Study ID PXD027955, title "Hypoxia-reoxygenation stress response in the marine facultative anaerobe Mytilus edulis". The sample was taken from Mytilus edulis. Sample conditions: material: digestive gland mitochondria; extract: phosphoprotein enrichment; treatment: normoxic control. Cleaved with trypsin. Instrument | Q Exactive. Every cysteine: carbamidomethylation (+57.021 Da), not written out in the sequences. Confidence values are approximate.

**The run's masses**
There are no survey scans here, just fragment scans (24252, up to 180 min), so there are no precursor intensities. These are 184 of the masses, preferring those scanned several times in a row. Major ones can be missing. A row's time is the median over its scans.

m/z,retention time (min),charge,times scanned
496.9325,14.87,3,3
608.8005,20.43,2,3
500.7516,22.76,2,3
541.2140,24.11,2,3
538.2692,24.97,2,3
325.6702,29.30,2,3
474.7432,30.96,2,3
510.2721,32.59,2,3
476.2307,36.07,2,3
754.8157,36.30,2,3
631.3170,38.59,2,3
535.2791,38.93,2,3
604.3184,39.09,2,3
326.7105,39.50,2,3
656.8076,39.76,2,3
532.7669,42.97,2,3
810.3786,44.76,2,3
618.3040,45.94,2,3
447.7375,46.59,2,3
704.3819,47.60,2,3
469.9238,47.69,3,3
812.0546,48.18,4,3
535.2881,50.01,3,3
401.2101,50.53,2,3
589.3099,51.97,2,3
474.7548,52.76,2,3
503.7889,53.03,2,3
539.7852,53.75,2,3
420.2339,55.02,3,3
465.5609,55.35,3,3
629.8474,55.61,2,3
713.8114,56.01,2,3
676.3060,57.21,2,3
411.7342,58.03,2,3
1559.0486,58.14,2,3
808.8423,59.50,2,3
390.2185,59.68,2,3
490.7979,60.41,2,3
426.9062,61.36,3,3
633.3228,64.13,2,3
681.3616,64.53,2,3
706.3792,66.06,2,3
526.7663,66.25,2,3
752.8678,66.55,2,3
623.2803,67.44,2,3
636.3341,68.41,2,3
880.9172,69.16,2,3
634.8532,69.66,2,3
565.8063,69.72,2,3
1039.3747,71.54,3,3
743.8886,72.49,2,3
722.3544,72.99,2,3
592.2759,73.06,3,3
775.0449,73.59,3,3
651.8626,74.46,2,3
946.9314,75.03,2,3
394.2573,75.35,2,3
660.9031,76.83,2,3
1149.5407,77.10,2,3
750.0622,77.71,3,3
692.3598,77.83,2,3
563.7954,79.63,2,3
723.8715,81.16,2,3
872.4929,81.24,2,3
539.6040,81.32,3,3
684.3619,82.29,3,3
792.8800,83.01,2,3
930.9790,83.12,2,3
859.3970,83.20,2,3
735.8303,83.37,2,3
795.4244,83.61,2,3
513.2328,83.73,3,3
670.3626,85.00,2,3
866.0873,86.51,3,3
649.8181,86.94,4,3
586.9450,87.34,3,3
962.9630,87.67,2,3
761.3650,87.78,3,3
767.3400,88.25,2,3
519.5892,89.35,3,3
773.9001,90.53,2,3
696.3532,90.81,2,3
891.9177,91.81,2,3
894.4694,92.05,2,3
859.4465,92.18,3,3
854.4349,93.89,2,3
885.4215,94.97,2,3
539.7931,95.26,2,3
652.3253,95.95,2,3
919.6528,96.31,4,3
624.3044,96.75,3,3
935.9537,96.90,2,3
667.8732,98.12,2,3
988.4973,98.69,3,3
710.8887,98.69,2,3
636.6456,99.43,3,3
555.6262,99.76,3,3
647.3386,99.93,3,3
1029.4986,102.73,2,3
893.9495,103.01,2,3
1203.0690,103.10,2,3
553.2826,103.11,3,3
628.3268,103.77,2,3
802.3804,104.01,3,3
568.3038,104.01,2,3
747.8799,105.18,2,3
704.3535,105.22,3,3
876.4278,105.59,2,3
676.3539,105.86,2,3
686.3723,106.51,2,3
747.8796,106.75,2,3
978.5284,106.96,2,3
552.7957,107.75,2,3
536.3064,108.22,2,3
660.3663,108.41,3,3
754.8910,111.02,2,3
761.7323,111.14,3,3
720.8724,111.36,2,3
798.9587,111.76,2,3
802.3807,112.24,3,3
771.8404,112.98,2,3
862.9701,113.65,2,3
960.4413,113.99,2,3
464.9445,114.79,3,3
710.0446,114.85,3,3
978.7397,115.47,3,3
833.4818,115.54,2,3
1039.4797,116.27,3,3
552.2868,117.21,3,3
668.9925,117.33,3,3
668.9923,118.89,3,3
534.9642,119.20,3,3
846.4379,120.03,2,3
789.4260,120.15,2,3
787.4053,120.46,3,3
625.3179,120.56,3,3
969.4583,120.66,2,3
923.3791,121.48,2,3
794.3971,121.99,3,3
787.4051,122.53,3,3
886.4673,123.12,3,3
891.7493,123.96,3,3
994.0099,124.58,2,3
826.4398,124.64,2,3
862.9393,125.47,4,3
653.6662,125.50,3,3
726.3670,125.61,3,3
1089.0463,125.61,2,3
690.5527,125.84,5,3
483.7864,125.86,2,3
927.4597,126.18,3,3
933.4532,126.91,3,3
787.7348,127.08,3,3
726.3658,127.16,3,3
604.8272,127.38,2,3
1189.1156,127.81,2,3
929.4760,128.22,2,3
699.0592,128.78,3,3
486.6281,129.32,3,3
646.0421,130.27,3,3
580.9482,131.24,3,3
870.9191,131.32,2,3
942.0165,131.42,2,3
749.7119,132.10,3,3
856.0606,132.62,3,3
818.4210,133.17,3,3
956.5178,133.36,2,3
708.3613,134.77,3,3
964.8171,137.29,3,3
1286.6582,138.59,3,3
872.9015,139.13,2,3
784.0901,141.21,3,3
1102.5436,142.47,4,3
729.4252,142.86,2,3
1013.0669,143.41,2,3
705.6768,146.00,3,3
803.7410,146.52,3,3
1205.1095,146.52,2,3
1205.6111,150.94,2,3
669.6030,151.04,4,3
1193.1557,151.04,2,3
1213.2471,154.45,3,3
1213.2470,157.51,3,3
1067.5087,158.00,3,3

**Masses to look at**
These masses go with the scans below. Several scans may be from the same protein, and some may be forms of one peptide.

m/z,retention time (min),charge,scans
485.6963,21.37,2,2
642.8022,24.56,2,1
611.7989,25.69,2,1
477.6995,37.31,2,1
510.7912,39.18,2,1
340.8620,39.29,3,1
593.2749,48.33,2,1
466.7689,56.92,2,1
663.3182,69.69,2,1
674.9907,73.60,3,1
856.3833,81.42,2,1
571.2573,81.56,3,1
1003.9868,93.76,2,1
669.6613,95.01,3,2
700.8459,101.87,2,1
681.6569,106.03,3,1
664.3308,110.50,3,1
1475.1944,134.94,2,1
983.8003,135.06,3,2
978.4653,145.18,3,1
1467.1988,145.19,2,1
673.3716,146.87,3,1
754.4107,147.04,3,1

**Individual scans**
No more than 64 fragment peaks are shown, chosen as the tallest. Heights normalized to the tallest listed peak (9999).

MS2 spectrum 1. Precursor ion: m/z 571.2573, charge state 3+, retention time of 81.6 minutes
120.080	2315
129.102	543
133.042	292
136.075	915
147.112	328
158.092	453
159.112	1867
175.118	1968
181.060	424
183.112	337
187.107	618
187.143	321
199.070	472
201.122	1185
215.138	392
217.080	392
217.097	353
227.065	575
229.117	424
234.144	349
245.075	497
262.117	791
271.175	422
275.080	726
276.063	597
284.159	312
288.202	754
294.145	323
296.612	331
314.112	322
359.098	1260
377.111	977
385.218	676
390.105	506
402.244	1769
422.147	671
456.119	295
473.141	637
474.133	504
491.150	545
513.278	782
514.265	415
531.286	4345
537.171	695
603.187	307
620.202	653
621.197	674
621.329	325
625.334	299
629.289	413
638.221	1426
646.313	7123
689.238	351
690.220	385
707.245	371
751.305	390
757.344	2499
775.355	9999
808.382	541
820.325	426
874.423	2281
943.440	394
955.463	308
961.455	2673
Fragment ions: y1 +R (175.118); y2 +L (288.202); y3 +N (402.244); y4 +E (531.286); y5 +D (646.313); y6 +E (775.355); y7 +V (874.423); y8 +S (961.455); b2 +FN (262.117); b3 +C (422.147); b4 +D (537.171); b5 +T (638.221); b6 +L (751.305); y1-NH3 (158.092); y2-NH3 (271.175); y3-NH3 (385.218); y4-H2O (513.278); y4-NH3 (514.265); y5-NH3 (629.289); y6-H2O (757.344); y8-H2O (943.440); b5-NH3 (621.197); b7-H2O (820.325); internal-SV-CO (159.112); internal-LS-H2O (183.112); internal-SV (187.107); internal-TL-CO (187.143); internal-DT-H2O (199.070); internal-LS (201.122); internal-TL (215.138); internal-DT (217.080); internal-ED-H2O (227.065); internal-VE (229.117); internal-ED (245.075); internal-NC (275.080); internal-CD (276.063); internal-CDT-H2O (359.098); internal-CDT (377.111); internal-NCD (390.105); internal-NCDT (491.150); imm(F) (120.080); imm(C(cam)) (133.042)
Sequences that fit:
1. FNCDTLSVEDENLR - 0.99

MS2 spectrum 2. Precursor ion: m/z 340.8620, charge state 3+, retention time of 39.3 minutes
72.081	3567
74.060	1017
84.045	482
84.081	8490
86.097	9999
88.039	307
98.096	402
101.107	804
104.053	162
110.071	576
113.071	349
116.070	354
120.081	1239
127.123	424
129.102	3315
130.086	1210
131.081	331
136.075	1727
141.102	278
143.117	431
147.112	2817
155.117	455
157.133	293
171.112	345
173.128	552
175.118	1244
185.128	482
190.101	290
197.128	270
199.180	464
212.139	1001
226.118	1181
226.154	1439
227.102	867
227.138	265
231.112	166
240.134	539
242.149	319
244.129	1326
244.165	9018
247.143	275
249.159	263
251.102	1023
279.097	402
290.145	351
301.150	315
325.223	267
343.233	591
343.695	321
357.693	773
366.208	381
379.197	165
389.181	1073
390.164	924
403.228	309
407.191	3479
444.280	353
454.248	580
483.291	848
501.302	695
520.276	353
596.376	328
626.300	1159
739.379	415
Fragment ions: y1 +K (147.112); y1++ (74.060); y2 +P (244.165); y3 +V (343.233); y4 +T (444.280); y5 +G (501.302); b2 +KD (244.129); b3 +Y (407.191); b4 +L (520.276); y1-H2O (129.102); y1-NH3 (130.086); y2-H2O (226.154); y2-NH3 (227.138); y3-H2O (325.223); y5-H2O (483.291); y5-H2O++ (242.149); y6-H2O (596.376); b2-H2O (226.118); b2-NH3 (227.102); b3-H2O (389.181); b3-NH3 (390.164); a1 (101.107); a3 (379.197); internal-LG-CO (143.117); internal-LG (171.112); internal-VP (197.128); internal-DY-CO (251.102); internal-DY (279.097); imm(V) (72.081); imm(K-NH3) (84.081); imm(L/I) (86.097); imm(D) (88.039); imm(Y) (136.075)
Sequences that fit:
1. KDYLGTVPK - 0.99

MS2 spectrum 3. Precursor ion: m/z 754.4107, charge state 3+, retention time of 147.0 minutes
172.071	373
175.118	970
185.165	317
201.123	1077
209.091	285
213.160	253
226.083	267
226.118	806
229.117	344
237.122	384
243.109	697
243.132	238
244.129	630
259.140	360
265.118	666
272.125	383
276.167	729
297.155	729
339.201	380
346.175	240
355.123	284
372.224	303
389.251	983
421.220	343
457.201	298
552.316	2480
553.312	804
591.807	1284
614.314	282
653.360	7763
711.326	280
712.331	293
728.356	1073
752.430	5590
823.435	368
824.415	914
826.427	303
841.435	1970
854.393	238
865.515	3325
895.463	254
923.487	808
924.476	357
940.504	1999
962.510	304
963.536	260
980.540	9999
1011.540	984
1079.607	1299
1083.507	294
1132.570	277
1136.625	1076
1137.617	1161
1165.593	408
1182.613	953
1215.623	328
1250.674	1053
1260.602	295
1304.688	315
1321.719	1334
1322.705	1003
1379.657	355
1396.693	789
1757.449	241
Fragment ions: y1 +R (175.118); y2 +T (276.167); y3 +L (389.251); y4 +Y (552.316); y5 +T (653.360); y6 +V (752.430); y7 +L (865.515); y8 +D (980.540); y9 +V (1079.607); y10 +G (1136.625); y11 +N (1250.674); y12 +A (1321.719); b2 +DK (244.129); b5 +LQE (614.314); b6 +N (728.356); b7 +L (841.435); b7++ (421.220); b8 +V (940.504); b9 +A (1011.540); b11 +NG (1182.613); b11++ (591.807); b13 +VD (1396.693); y2-NH3 (259.140); y3-NH3 (372.224); y12-NH3 (1304.688); b2-H2O (226.118); b3-H2O (339.201); b6-NH3 (711.326); b7-H2O (823.435); b7-NH3 (824.415); b8-NH3 (923.487); b11-NH3 (1165.593); b13-NH3 (1379.657); internal-NG (172.071); internal-LV-CO (185.165); internal-VT (201.123); internal-LV (213.160); internal-DL (229.117); internal-TY-CO (237.122); internal-ANG (243.109); internal-TY (265.118); internal-GVD (272.125)
Sequences that fit:
1. DKLQENLVANGVDLVTYLTR - 0.99

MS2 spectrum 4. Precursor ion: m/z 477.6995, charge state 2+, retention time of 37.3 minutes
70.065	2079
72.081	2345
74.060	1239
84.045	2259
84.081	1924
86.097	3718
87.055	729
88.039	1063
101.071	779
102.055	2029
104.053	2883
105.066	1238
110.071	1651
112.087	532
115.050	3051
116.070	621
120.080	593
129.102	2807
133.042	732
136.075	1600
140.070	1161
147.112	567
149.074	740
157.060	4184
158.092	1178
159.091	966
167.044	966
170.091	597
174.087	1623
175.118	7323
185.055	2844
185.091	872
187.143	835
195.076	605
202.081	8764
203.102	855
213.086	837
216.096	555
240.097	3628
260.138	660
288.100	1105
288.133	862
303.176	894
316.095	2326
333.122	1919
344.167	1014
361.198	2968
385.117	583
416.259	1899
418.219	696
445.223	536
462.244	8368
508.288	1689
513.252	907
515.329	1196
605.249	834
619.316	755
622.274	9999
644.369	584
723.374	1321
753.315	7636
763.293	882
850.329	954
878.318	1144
Fragment ions: y1 +R (175.118); y2 +W (361.198); y3 +T (462.244); y4 +C (622.274); y5 +M (753.315); b2 +SN (202.081); b3 +M (333.122); y1-NH3 (158.092); y2-NH3 (344.167); y3-NH3 (445.223); y4-NH3 (605.249); y6-NH3 (850.329); b2-NH3 (185.055); b3-NH3 (316.095); a2 (174.087); internal-TW-CO (260.138); internal-TW (288.133); imm(T) (74.060); imm(N) (87.055); imm(M) (104.053); imm(R-NH3) (112.087); imm(C(cam)) (133.042); imm(W) (159.091)
Sequences that fit:
1. SNMCTWR - 0.99

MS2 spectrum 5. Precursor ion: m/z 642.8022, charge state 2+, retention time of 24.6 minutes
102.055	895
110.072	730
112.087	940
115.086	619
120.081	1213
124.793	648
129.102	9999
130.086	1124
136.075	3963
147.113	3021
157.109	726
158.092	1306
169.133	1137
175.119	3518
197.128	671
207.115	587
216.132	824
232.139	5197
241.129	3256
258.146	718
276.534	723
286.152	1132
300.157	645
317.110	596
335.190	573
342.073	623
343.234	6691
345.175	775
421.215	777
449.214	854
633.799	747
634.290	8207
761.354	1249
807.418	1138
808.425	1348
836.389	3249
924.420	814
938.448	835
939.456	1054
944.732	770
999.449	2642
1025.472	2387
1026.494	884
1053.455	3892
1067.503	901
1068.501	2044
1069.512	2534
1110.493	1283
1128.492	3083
Fragment ions: y1 +R (175.119); y2 +G (232.139); y7 (836.389); y8 +Y (999.449); y9 +E (1128.492); b2 +RE (286.152); b3 +Y (449.214); b6 +PNT (761.354); b7 +Y (924.420); b8 +E (1053.455); b9 +G (1110.493); y1-H2O (157.109); y1-NH3 (158.092); a3 (421.215); a8 (1025.472); precursor-H2O++ (633.799); precursor-NH3++ (634.290); imm(E) (102.055); imm(R-NH3) (112.087); imm(Y) (136.075)
Sequences that fit:
1. REYPNTYEGR - 0.99

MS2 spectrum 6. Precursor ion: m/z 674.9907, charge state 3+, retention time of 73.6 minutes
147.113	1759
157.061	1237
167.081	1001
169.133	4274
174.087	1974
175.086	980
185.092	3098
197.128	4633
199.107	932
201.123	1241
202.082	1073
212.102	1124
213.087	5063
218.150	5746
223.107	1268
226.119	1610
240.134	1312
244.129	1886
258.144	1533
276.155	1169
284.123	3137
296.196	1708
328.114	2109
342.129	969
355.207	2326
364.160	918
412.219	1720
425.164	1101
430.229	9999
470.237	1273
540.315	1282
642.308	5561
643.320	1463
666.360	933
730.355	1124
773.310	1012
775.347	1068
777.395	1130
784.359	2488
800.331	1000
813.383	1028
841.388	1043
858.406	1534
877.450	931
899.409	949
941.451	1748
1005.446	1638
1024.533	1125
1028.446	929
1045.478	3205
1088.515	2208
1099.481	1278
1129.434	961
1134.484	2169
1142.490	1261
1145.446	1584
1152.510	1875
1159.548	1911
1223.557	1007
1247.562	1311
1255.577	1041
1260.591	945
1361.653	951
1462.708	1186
Fragment ions: y1 +K (147.113); y2 +A (218.150); y3 +H (355.207); y4 +D (470.237); y6 +M[Oxidation]L (730.355); y7 +Q (858.406); y8 +M[Oxidation] (1005.446); y9 +F (1152.510); y10 +A (1223.557); y14++ (813.383); b2 +NS (202.082); y2-NH3 (201.123); y6-CH4SO (666.360); y7-NH3 (841.388); y8-CH4SO (941.451); y9-CH4SO (1088.515); y10-CH4SO (1159.548); y12-CH4SO (1361.653); a2 (174.087); internal-PVV (296.196)
Sequences that fit:
1. NSPVVTTTAFM[Oxidation]QM[Oxidation]LDHAK - 0.99

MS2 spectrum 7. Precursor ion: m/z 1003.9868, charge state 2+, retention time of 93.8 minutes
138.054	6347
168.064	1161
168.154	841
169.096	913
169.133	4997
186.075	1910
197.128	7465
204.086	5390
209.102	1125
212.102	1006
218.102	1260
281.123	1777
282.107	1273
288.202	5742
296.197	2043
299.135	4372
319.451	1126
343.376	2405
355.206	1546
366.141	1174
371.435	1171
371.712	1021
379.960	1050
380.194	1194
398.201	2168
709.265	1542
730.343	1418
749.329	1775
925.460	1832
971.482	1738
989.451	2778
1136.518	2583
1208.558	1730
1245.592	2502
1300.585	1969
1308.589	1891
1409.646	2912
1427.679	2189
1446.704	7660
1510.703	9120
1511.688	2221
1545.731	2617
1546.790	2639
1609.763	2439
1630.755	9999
Compared with scan 6, the neutral mass is about 15.99 Da lighter. The peaks in common include scan 6's y3 and y6. Shifted by that mass: scan 6's y8 to 989.451, y9 to 1136.518.
Fragment ions: y3 +HAK (355.206); y6 +M[Oxidation]LD (730.343); y8 +MQ (989.451); y9 +F (1136.518); y11 +TA (1308.589); y12 +T (1409.646); y13 +T (1510.703); y14 +V (1609.763); b3 +NSP (299.135); b4 +V (398.201); y13-CH4SO (1446.704); b3-H2O (281.123); b3-NH3 (282.107); b4-H2O (380.194); internal-PVV (296.197)
Sequences that fit:
1. NSPVVTTTAFMQM[Oxidation]LDHAK - 0.90
2. NSPVVTTTAFM[Oxidation]QMLDHAK - 0.05

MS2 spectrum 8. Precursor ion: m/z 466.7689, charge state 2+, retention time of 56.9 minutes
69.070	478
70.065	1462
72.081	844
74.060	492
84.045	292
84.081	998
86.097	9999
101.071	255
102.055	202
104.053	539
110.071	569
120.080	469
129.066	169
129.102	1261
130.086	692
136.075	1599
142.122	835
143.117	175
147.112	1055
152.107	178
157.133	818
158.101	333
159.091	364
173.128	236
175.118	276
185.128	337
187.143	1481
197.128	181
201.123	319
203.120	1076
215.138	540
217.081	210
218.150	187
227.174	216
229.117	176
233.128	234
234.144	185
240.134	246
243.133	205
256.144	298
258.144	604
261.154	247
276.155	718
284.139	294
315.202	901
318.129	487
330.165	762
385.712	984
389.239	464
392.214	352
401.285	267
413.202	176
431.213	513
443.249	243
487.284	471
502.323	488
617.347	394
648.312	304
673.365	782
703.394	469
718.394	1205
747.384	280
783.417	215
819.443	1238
Fragment ions: y1 +K (147.112); y2 +E (276.155); y3 +I (389.239); y4 +L (502.323); y5 +D (617.347); y6 +T (718.394); y7 +T (819.443); b2 +IT (215.138); b4 +TD (431.213); y1-H2O (129.102); y1-NH3 (130.086); y2-H2O (258.144); b2-H2O (197.128); b4-H2O (413.202); a2 (187.143); internal-DL-CO (201.123); internal-TD (217.081); internal-LI (227.174); internal-DL (229.117); internal-IE (243.133); internal-TTD (318.129); internal-TDL (330.165); internal-TDLI (443.249); imm(T) (74.060); imm(E-H2O) (84.045); imm(K-NH3) (84.081); imm(L/I) (86.097); imm(E) (102.055)
Sequences that fit:
1. ITTDLIEK - 0.99

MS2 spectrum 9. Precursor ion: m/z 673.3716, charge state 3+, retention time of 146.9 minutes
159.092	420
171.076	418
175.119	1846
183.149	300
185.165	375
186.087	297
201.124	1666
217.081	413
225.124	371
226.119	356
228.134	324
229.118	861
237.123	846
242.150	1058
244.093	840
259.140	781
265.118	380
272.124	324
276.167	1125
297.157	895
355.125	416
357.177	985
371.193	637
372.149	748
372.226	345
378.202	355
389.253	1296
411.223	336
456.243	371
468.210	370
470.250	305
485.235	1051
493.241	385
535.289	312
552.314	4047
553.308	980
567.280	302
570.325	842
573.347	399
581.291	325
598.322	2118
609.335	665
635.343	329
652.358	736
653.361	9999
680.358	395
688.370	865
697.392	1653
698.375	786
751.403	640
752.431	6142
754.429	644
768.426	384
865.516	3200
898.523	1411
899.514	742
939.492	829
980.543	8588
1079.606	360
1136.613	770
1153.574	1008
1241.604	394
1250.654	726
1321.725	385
Compared with scan 3, the neutral mass is about 243.12 Da lighter. Recurring here: scan 3's y3, y4, y5, y6, y7, y8, y9 and y12. Shifted by that mass: scan 3's b5 to 371.193 (b3 here), b6 to 485.235 (b4 here), b7 to 598.322 (b5 here), b8 to 697.392 (b6 here), b9 to 768.426 (b7 here).
Fragment ions: y1 +R (175.119); y2 +T (276.167); y3 +L (389.253); y4 +Y (552.314); y5 +T (653.361); y6 +V (752.431); y7 +L (865.516); y8 +D (980.543); y9 +V (1079.606); y12 +ANG (1321.725); b2 +LQ (242.150); b3 +E (371.193); b4 +N (485.235); b5 +L (598.322); b6 +V (697.392); b7 +A (768.426); b9 +NG (939.492); b11 +VD (1153.574); y2-NH3 (259.140); y3-NH3 (372.226); y4-NH3 (535.289); y12-H2O++ (652.358); b2-NH3 (225.124); b4-NH3 (468.210); b5-NH3 (581.291); b6-NH3 (680.358); b7-NH3 (751.403); a5 (570.325); internal-AN (186.087); internal-VT (201.124); internal-NL (228.134); internal-DL (229.118); internal-TY-CO (237.123); internal-EN (244.093); internal-TY (265.118); internal-GVD (272.124); internal-ENL (357.177); internal-QEN (372.149); internal-TYL (378.202); internal-ENLV (456.243)
Sequences that fit:
1. LQENLVANGVDLVTYLTR - 0.99

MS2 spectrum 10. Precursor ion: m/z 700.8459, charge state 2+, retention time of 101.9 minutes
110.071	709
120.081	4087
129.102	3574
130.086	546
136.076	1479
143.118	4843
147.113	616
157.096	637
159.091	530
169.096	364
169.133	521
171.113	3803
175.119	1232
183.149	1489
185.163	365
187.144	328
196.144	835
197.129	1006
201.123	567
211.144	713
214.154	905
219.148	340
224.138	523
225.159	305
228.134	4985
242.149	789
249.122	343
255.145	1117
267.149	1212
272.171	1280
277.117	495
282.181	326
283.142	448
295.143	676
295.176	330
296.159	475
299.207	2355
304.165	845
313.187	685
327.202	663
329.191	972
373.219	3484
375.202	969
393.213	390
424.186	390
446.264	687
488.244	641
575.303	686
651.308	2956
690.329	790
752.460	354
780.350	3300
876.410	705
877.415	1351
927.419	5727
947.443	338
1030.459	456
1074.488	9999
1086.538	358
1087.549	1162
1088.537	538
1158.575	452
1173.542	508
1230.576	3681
Fragment ions: y1 +R (175.119); y2 +P (272.171); y3 +T (373.219); y4 +D (488.244); y5 +Y (651.308); y6 +E (780.350); y7 +F (927.419); y8 +F (1074.488); y10 +GV (1230.576); b2 +AV (171.113); b3 +G (228.134); b4 +V (327.202); y2-NH3 (255.145); a2 (143.118); a4 (299.207); internal-VG-CO (129.102); internal-VG (157.096); internal-FE-CO (249.122); internal-FF-CO (267.149); internal-FE (277.117); internal-FF (295.143); internal-GVF (304.165); internal-FFE (424.186); imm(F) (120.081); imm(Y) (136.076)
Sequences that fit:
1. AVGVFFEYDTPR - 0.99

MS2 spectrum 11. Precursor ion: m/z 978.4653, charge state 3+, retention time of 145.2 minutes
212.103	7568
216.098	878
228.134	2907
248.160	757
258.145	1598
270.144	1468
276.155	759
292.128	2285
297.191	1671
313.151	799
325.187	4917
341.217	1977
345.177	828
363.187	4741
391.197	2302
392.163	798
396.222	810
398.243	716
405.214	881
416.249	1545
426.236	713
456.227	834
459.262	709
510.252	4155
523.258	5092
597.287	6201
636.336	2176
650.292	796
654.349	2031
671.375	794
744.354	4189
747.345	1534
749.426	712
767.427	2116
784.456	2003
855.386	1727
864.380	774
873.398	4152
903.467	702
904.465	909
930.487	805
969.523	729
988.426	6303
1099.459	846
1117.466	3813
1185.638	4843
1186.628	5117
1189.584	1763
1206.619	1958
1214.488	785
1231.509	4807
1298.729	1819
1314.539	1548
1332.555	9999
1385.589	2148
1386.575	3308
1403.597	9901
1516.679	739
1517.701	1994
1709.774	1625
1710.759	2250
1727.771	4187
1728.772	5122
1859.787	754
Fragment ions: y2 +EK (276.155); y3 +S (363.187); y4 +F (510.252); y5 +S (597.287); y6 +F (744.354); y7 +E (873.398); y8 +D (988.426); y9 +E (1117.466); y10 +N (1231.509); y11 +T (1332.555); y12 +A (1403.597); y13 +I (1516.679); y15 +PN (1727.771); b7 (671.375); b8 +L (784.456); b11 +YQM (1206.619); y2-H2O (258.145); y3-H2O (345.177); y7-H2O (855.386); y9-H2O (1099.459); y10-NH3 (1214.488); y11-H2O (1314.539); y12-H2O (1385.589); y12-NH3 (1386.575); y15-H2O (1709.774); y15-NH3 (1710.759); b4-H2O (313.151); b5-H2O (426.236); b7-NH3 (654.349); b8-NH3 (767.427); b9-NH3 (930.487); b11-NH3 (1189.584); internal-PN (212.103); internal-TN (216.098); internal-LN (228.134); internal-YQ (292.128); internal-PNI (325.187); internal-LLN (341.217); internal-NLY (391.197); internal-PNIA (396.222); internal-LYQ (405.214); internal-MPNI (456.227); y15 isotope (1728.772)
Sequences that fit:
1. GVSSLLNLYQMPNIATNEDEFSFSEK - 0.99

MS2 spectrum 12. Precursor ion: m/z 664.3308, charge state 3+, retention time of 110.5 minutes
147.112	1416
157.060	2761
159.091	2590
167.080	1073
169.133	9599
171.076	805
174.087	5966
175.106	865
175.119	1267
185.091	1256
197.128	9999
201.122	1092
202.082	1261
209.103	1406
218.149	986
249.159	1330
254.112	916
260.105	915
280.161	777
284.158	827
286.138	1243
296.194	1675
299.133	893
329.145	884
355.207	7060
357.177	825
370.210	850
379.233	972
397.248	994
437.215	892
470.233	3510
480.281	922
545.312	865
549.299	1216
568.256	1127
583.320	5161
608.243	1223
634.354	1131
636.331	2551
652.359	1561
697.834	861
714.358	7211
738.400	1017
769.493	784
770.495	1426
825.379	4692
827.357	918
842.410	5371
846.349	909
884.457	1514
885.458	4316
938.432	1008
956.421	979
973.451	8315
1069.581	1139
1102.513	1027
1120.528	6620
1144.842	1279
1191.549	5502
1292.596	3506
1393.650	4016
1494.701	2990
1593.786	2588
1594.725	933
Relative to scan 7, this peptide measures about 15.99 Da lighter. The peaks in common include that scan's b3 and y3. Shifted by that mass: that scan's y6 to 714.358, y8 to 973.451, y9 to 1120.528, y11 to 1292.596, y12 to 1393.650.
Fragment ions: y1 +K (147.112); y2 +A (218.149); y3 +H (355.207); y4 +D (470.233); y5 +L (583.320); y6 +M (714.358); y7 +Q (842.410); y8 +M (973.451); y9 +F (1120.528); y10 +A (1191.549); y11 +T (1292.596); y12 +T (1393.650); y13 +T (1494.701); y14 +V (1593.786); b2 +NS (202.082); b3 +P (299.133); y2-NH3 (201.122); y7-NH3 (825.379); y8-NH3 (956.421); y9-H2O (1102.513); a2 (174.087); internal-SP-H2O (167.080); internal-PV-CO (169.133); internal-SP (185.091); internal-PV (197.128); internal-HA (209.103); internal-MQ (260.105); internal-SPV (284.158); internal-PVV (296.194); internal-LDHA (437.215)
Sequences that fit:
1. NSPVVTTTAFMQMLDHAK - 0.99

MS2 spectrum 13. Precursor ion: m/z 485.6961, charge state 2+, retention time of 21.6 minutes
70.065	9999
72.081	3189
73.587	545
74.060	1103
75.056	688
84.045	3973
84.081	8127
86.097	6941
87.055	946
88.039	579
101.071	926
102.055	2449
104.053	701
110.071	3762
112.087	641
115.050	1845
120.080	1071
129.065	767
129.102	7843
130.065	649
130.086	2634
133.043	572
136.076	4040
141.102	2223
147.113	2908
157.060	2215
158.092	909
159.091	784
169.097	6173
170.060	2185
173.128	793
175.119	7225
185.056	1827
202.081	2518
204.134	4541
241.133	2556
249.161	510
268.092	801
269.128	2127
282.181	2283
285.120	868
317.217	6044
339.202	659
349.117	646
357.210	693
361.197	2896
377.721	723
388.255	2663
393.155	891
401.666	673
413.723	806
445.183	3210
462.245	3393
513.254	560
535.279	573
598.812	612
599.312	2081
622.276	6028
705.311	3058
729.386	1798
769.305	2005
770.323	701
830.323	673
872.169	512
Against scan 4, this peptide measures about 15.99 Da heavier. Recurring here: that scan's b2, y1, y2, y3 and y4. Moved by the same mass: scan 4's b3 to 349.117, y5 to 769.305.
Fragment ions: y1 +R (175.119); y2 +W (361.197); y3 +T (462.245); y4 +C (622.276); y5 +M[Oxidation] (769.305); b2 +SN (202.081); b3 +M[Oxidation] (349.117); y1-NH3 (158.092); y5-CH4SO (705.311); b2-NH3 (185.056); b3-CH4SO (285.120); imm(T) (74.060); imm(N) (87.055); imm(M) (104.053); imm(R-NH3) (112.087); imm(C(cam)) (133.043); imm(W) (159.091)
Sequences that fit:
1. SNM[Oxidation]CTWR - 0.99

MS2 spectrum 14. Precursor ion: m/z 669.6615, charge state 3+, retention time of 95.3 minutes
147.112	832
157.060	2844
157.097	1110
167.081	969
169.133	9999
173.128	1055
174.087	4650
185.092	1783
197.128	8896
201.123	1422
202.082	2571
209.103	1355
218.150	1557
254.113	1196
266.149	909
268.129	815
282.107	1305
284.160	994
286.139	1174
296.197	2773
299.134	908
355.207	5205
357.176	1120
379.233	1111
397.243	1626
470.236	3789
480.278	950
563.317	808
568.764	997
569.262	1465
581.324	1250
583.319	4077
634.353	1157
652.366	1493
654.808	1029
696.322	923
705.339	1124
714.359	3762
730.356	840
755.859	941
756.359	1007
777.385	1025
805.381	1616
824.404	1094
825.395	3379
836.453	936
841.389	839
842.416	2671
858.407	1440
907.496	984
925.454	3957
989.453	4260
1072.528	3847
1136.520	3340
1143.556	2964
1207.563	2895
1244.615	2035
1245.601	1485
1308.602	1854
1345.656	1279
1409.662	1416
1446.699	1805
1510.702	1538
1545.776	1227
Same neutral mass as scan 7, at another charge, but 2 min later. A modification may sit on another residue here, which would move the fragments between the two sites. Recurring here: that scan's b3, y3, y8, y9, y11, y12 and y13.
Fragment ions: y1 +K (147.112); y2 +A (218.150); y3 +H (355.207); y4 +D (470.236); y5 +L (583.319); y6 +M (714.359); y7 +Q (842.416); y8 +M[Oxidation] (989.453); y9 +F (1136.520); y9++ (568.764); y10 +A (1207.563); y11 +T (1308.602); y11++ (654.808); y12 +T (1409.662); y13 +T (1510.702); y13++ (755.859); y14++ +V (805.381); b2 +NS (202.082); b3 +P (299.134); y2-NH3 (201.123); y7-H2O (824.404); y7-NH3 (825.395); y8-CH4SO (925.454); y9-CH4SO (1072.528); y10-CH4SO (1143.556); y11-CH4SO (1244.615); y12-CH4SO (1345.656); y12-H2O++ (696.322); y13-CH4SO (1446.699); y14-CH4SO (1545.776); b3-NH3 (282.107); a2 (174.087); internal-SP-CO (157.097); internal-SP-H2O (167.081); internal-PV-CO (169.133); internal-SP (185.092); internal-PV (197.128); internal-HA (209.103); internal-SPV-H2O (266.149); internal-SPV (284.160); internal-PVV (296.197); internal-PVVT (397.243); y13++ isotope (756.359)
Sequences that fit:
1. NSPVVTTTAFM[Oxidation]QMLDHAK - 0.95

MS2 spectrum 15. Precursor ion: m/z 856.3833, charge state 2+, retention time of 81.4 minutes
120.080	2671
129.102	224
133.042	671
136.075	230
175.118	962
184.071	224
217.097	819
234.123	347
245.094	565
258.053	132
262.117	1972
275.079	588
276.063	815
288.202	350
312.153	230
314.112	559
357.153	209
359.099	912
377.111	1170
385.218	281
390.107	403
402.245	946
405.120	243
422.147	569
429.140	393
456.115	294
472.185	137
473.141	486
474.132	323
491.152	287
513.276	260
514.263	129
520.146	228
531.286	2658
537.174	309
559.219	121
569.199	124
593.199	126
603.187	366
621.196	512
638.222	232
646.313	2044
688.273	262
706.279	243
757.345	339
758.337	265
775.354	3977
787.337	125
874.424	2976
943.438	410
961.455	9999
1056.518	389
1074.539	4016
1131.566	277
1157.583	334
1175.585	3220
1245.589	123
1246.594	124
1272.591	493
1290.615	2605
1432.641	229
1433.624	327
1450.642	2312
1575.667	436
Same neutral mass as scan 1, at another charge and at about the same time. Recurring here: scan 1's y1, y2, y3, y4, y5, y6, y7 and y8.
Fragment ions: y1 +R (175.118); y2 +L (288.202); y3 +N (402.245); y4 +E (531.286); y5 +D (646.313); y6 +E (775.354); y7 +V (874.424); y8 +S (961.455); y9 +L (1074.539); y10 +T (1175.585); y11 +D (1290.615); y12 +C (1450.642); b2 +FN (262.117); b3 +C (422.147); b4 +D (537.174); b5 +T (638.222); y3-NH3 (385.218); y4-H2O (513.276); y4-NH3 (514.263); y6-H2O (757.345); y8-H2O (943.438); y9-H2O (1056.518); y10-H2O (1157.583); y11-H2O (1272.591); y12-H2O (1432.641); y12-NH3 (1433.624); b2-NH3 (245.094); b3-NH3 (405.120); b4-NH3 (520.146); b5-NH3 (621.196); a2 (234.123); internal-NC (275.079); internal-CD (276.063); internal-CDT-H2O (359.099); internal-CDT (377.111); internal-NCD (390.107); internal-NCDT (491.152); imm(F) (120.080); imm(C(cam)) (133.042)
Sequences that fit:
1. FNCDTLSVEDENLR - 0.99

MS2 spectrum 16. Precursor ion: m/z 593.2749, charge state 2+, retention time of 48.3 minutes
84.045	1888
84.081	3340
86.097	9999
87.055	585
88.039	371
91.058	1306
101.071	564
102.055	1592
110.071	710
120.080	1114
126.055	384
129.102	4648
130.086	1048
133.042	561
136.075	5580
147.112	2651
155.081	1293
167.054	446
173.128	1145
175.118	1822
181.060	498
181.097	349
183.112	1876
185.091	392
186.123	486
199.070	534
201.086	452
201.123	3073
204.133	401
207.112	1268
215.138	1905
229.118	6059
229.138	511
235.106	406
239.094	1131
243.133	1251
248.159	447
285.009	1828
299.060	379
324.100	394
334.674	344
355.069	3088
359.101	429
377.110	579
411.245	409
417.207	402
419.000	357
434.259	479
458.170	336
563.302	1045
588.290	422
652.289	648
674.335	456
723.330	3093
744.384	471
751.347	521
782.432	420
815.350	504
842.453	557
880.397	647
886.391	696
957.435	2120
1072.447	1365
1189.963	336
Fragment ions: y1 +K (147.112); y2 +T (248.159); y4 +SV (434.259); y5 +E (563.302); y6 +C (723.330); y7 +Y (886.391); y8 +A (957.435); y9 +D (1072.447); b2 +LD (229.118); y1-H2O (129.102); y1-NH3 (130.086); a2 (201.123); internal-AY-CO (207.112); internal-AY (235.106); internal-YC (324.100); internal-CES-H2O (359.101); internal-CES (377.110); imm(E-H2O) (84.045); imm(K-NH3) (84.081); imm(L/I) (86.097); imm(D) (88.039); imm(E) (102.055); imm(C(cam)) (133.042); imm(Y) (136.075)
Sequences that fit:
1. LDAYCESVTK - 0.99

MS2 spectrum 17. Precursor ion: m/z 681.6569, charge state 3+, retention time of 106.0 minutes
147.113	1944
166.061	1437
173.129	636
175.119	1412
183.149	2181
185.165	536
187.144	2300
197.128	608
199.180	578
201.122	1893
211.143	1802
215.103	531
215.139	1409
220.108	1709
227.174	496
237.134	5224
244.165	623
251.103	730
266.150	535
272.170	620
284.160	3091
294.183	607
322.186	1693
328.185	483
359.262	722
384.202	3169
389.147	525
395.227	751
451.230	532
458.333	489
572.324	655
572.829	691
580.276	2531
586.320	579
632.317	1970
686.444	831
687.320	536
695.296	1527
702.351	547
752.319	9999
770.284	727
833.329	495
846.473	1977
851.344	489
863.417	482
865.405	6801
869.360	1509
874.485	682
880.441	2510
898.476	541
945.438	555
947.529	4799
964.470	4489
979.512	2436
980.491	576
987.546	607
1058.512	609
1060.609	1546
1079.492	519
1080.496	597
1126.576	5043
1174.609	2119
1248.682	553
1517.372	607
Fragment ions: y1 +R (175.119); y2 +F (322.186); y3 +E (451.230); y4 +E (580.276); y5 +D (695.296); y6 +G (752.319); y7 +I (865.405); y8 +V (964.470); y10 +PI (1174.609); b2 +YS (251.103); b7 (770.284); b8 +V (869.360); b10 +PI (1079.492); b8-H2O (851.344); b10 isotope (1080.496)
Sequences that fit:
1. YSSSTEDVPIVIGDEEFR - 0.99

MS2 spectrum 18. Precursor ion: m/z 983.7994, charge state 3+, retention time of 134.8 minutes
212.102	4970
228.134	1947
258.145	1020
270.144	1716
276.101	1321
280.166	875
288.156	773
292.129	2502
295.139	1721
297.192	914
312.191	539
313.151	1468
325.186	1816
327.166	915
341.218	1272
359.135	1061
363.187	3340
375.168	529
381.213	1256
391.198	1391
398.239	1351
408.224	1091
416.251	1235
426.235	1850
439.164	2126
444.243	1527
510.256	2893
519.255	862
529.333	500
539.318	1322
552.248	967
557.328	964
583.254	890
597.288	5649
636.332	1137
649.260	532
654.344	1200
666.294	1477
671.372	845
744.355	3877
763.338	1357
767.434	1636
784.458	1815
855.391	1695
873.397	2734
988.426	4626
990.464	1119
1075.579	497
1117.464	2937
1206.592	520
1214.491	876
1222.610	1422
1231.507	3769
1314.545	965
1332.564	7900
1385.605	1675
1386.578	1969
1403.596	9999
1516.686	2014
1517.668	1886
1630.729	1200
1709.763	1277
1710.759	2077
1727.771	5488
Compared with scan 11, the neutral mass is about 16.00 Da heavier. The peaks in common include that scan's y7, y8, y9, y10, y11, y12, y13 and y15. Shifted by that mass: that scan's b11 to 1222.610.
Fragment ions: y3 +SEK (363.187); y4 +F (510.256); y5 +S (597.288); y6 +F (744.355); y7 +E (873.397); y8 +D (988.426); y9 +E (1117.464); y10 +N (1231.507); y11 +T (1332.564); y12 +A (1403.596); y13 +I (1516.686); y14 +N (1630.729); y15 +P (1727.771); b5 (444.243); b6 +L (557.328); b7 +N (671.372); b8 +L (784.458); b10 +YQ (1075.579); b11 +M[Oxidation] (1222.610); y2-H2O (258.145); y7-H2O (855.391); y10-NH3 (1214.491); y11-H2O (1314.545); y12-NH3 (1386.578); y15-H2O (1709.763); y15-NH3 (1710.759); b4-H2O (313.151); b5-H2O (426.235); b6-H2O (539.318); b7-NH3 (654.344); b8-NH3 (767.434); a5 (416.251); a6 (529.333); internal-PN (212.102); internal-LN (228.134); internal-SSL-H2O (270.144); internal-QM[Oxidation] (276.101); internal-SSL (288.156); internal-YQ (292.129); internal-PNI (325.186); internal-LLN (341.218); internal-NLY (391.198); internal-YQM[Oxidation] (439.164); internal-NLYQ (519.255); internal-LYQM[Oxidation] (552.248)
Sequences that fit:
1. GVSSLLNLYQM[Oxidation]PNIATNEDEFSFSEK - 0.99

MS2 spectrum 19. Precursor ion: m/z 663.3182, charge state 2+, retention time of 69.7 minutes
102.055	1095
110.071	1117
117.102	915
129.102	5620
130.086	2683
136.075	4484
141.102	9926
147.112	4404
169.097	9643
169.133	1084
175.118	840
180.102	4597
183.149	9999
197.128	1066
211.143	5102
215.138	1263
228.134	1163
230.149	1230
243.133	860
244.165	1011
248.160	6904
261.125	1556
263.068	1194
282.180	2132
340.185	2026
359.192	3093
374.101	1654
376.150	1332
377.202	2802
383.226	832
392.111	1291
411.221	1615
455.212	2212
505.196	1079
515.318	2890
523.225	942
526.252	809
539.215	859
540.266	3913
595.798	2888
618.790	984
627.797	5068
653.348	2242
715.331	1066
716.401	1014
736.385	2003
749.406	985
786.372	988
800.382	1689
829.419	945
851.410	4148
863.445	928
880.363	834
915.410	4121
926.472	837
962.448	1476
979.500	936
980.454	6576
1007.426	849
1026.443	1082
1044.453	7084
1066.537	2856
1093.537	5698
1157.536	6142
Fragment ions: y1 +K (147.112); y2 +T (248.160); y3 +E (377.202); y4 +Y (540.266); y5 +L (653.348); y6 +M[Oxidation] (800.382); y7 +D (915.410); y8 +E (1044.453); y9 +L (1157.536); y10++ +P (627.797); b2 +AP (169.097); b3 +L (282.180); b4 +E (411.221); b5 +D (526.252); b7 +M[Oxidation]L (786.372); y1-H2O (129.102); y1-NH3 (130.086); y2-H2O (230.149); y3-H2O (359.192); y6-CH4SO (736.385); y7-CH4SO (851.410); y8-CH4SO (980.454); y8-H2O (1026.443); y9-CH4SO (1093.537); y10-CH4SO++ (595.798); y10-H2O++ (618.790); a2 (141.102); a4 (383.226); internal-PL-CO (183.149); internal-PL (211.143); internal-LE-CO (215.138); internal-LE (243.133); internal-M[Oxidation]L (261.125); internal-DM[Oxidation] (263.068); internal-PLE (340.185); internal-EDM[Oxidation]-H2O (374.101); internal-DM[Oxidation]L (376.150); internal-EDM[Oxidation] (392.111); internal-PLED (455.212); internal-LEDM[Oxidation] (505.196); internal-DM[Oxidation]LY (539.215); internal-PLEDM[Oxidation]L (715.331); imm(E) (102.055); imm(Y) (136.075)
Sequences that fit:
1. APLEDM[Oxidation]LYETK - 0.99

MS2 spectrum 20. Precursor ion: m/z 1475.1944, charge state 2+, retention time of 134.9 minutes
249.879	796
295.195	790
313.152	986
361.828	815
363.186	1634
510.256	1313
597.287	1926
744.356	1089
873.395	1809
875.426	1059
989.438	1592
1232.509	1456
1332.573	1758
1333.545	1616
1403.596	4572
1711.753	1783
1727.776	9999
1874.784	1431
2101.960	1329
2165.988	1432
The same neutral mass as scan 18, in a different charge state and at about the same time. Shared peaks include that scan's y3, y4, y5, y6, y7, y12 and y15.
Fragment ions: y3 +SEK (363.186); y4 +F (510.256); y5 +S (597.287); y6 +F (744.356); y7 +E (873.395); y12 (1403.596); y15 +PNI (1727.776); b4-H2O (313.152)
Sequences that fit:
1. GVSSLLNLYQM[Oxidation]PNIATNEDEFSFSEK - 0.90

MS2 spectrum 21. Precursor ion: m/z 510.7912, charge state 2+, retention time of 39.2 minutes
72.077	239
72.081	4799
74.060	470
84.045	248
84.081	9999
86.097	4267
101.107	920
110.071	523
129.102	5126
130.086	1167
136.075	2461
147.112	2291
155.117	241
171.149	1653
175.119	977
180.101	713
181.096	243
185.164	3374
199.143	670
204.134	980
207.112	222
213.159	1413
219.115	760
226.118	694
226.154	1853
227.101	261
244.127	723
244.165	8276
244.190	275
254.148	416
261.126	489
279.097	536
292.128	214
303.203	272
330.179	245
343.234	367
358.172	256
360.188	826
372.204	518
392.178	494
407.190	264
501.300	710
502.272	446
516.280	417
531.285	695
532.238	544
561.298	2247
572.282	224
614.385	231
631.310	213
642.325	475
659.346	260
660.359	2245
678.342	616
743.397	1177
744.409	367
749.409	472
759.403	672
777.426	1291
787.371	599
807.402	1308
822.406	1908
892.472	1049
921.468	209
The same neutral mass as scan 2, in a different charge state and at about the same time. The peaks in common include that scan's b2, b3, y1, y2, y3 and y5.
Fragment ions: y1 +K (147.112); y2 +P (244.165); y3 +V (343.234); y5 +GT (501.300); y6 +L (614.385); y8 +DY (892.472); b2 +KD (244.127); b3 +Y (407.190); b6 +LGT (678.342); y1-H2O (129.102); y1-NH3 (130.086); y2-H2O (226.154); b2-H2O (226.118); b2-NH3 (227.101); b7-H2O (759.403); a1 (101.107); precursor-NH3++ (502.272); internal-DYL (392.178); imm(V) (72.081); imm(T) (74.060); imm(K-NH3) (84.081); imm(L/I) (86.097); imm(Y) (136.075)
Sequences that fit:
1. KDYLGTVPK - 0.99

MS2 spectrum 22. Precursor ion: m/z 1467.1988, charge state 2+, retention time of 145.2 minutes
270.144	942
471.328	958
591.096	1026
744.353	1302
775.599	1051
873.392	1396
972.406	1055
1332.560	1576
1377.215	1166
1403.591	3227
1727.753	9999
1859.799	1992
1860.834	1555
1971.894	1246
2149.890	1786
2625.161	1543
Same neutral mass as scan 11, in a different charge state and at about the same time. The peaks in common include that scan's y6, y7, y11, y12 and y15.
Fragment ions: y6 (744.353); y7 +E (873.392); y11 (1332.560); y12 +A (1403.591); y15 +PNI (1727.753)
Sequences that fit:
1. GVSSLLNLYQMPNIATNEDEFSFSEK - 0.60

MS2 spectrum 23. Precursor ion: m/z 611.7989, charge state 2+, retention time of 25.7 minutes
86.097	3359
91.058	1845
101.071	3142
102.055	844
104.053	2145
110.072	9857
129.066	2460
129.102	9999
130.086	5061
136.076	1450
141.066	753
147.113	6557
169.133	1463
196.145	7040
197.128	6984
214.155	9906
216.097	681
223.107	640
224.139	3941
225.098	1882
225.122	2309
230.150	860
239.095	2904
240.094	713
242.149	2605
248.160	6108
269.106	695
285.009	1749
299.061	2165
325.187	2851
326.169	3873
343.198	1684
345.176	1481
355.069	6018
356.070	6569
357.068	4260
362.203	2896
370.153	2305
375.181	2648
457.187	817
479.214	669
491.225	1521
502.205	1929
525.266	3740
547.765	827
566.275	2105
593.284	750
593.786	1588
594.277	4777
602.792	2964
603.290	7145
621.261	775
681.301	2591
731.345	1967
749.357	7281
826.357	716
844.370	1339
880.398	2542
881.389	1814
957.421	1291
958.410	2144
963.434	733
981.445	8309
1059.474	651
Fragment ions: y1 +K (147.113); y2 +T (248.160); y3 +N (362.203); y4 +Y (525.266); y6 +HS (749.357); y6++ (375.181); y7 +M (880.398); y8 +T (981.445); y8++ (491.225); y9++ +L (547.765); b2 +QL (242.149); b3 +T (343.198); y1-H2O (129.102); y1-NH3 (130.086); y2-H2O (230.150); y3-NH3 (345.176); y6-H2O (731.345); y8-H2O (963.434); b2-H2O (224.139); b2-NH3 (225.122); b3-H2O (325.187); b3-NH3 (326.169); b5-H2O (593.284); b6-NH3 (681.301); b7-NH3 (844.370); b8-H2O (957.421); b8-NH3 (958.410); b8-H2O++ (479.214); a1 (101.071); a2 (214.155); precursor-H2O++ (602.792); internal-NT (216.097); internal-HS (225.098); internal-MH (269.106); internal-TMH (370.153); internal-TMHS (457.187); internal-HSYN (502.205); imm(L/I) (86.097); imm(M) (104.053); imm(H) (110.072); imm(Y) (136.076)
Sequences that fit:
1. QLTMHSYNTK - 0.99

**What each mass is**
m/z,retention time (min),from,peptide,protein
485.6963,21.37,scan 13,SNM[Oxidation]CTWR,Guanylate cyclase (A0A8S3RGD5)
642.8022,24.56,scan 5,REYPNTYEGR,Guanylate cyclase (A0A8S3RGD5)
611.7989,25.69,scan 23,QLTMHSYNTK,Guanylate cyclase (A0A8S3RGD5)
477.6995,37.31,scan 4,SNMCTWR,Guanylate cyclase (A0A8S3RGD5)
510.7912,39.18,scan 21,KDYLGTVPK,Guanylate cyclase (A0A8S3RGD5)
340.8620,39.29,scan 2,KDYLGTVPK,Guanylate cyclase (A0A8S3RGD5)
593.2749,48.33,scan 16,LDAYCESVTK,V-type proton ATPase subunit C (A0A8S3T543)
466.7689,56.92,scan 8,ITTDLIEK,V-type proton ATPase subunit C (A0A8S3T543)
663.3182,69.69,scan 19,APLEDM[Oxidation]LYETK,Guanylate cyclase (A0A8S3RGD5)
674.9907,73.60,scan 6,NSPVVTTTAFM[Oxidation]QM[Oxidation]LDHAK,Guanylate cyclase (A0A8S3RGD5)
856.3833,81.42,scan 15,FNCDTLSVEDENLR,Guanylate cyclase (A0A8S3RGD5)
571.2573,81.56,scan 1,FNCDTLSVEDENLR,Guanylate cyclase (A0A8S3RGD5)
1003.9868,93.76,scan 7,NSPVVTTTAFMQM[Oxidation]LDHAK (site uncertain),Guanylate cyclase (A0A8S3RGD5)
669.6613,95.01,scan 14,NSPVVTTTAFM[Oxidation]QMLDHAK,Guanylate cyclase (A0A8S3RGD5)
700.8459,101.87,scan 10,AVGVFFEYDTPR,P2RX4 (A0A8S3U425)
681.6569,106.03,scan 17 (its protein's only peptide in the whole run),YSSSTEDVPIVIGDEEFR,Multifunctional fusion protein (A0A8S3R7Q7) (rests on one peptide)
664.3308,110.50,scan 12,NSPVVTTTAFMQMLDHAK,Guanylate cyclase (A0A8S3RGD5)
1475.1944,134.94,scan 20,GVSSLLNLYQM[Oxidation]PNIATNEDEFSFSEK,Guanylate cyclase (A0A8S3RGD5)
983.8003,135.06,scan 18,GVSSLLNLYQM[Oxidation]PNIATNEDEFSFSEK,Guanylate cyclase (A0A8S3RGD5)
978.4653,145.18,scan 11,GVSSLLNLYQMPNIATNEDEFSFSEK,Guanylate cyclase (A0A8S3RGD5)
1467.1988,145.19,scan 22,GVSSLLNLYQMPNIATNEDEFSFSEK (uncertain),"Guanylate cyclase (A0A8S3RGD5), if the peptide is right"
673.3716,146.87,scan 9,LQENLVANGVDLVTYLTR,V-type proton ATPase subunit C (A0A8S3T543)
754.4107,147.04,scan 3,DKLQENLVANGVDLVTYLTR,V-type proton ATPase subunit C (A0A8S3T543)

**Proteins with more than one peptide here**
- Scans 1, 2, 4, 5, 6, 7, 11, 12, 13, 14, 15, 18, 19, 20, 21 and 23: 8 peptides of Guanylate cyclase (MEDL_20073, A0A8S3RGD5). These scans cover residues 122-131, 259-269, 460-487, 508-533, 714-722, 1079-1085 and 1094-1107 of its 1636 residues. Scan 22 may belong here too.
- Scans 3, 8, 9 and 16: 4 peptides of V-type proton ATPase subunit C (MEDL_39104, A0A8S3T543). These scans cover residues 31-40, 55-74 and 345-352 of its 352 residues.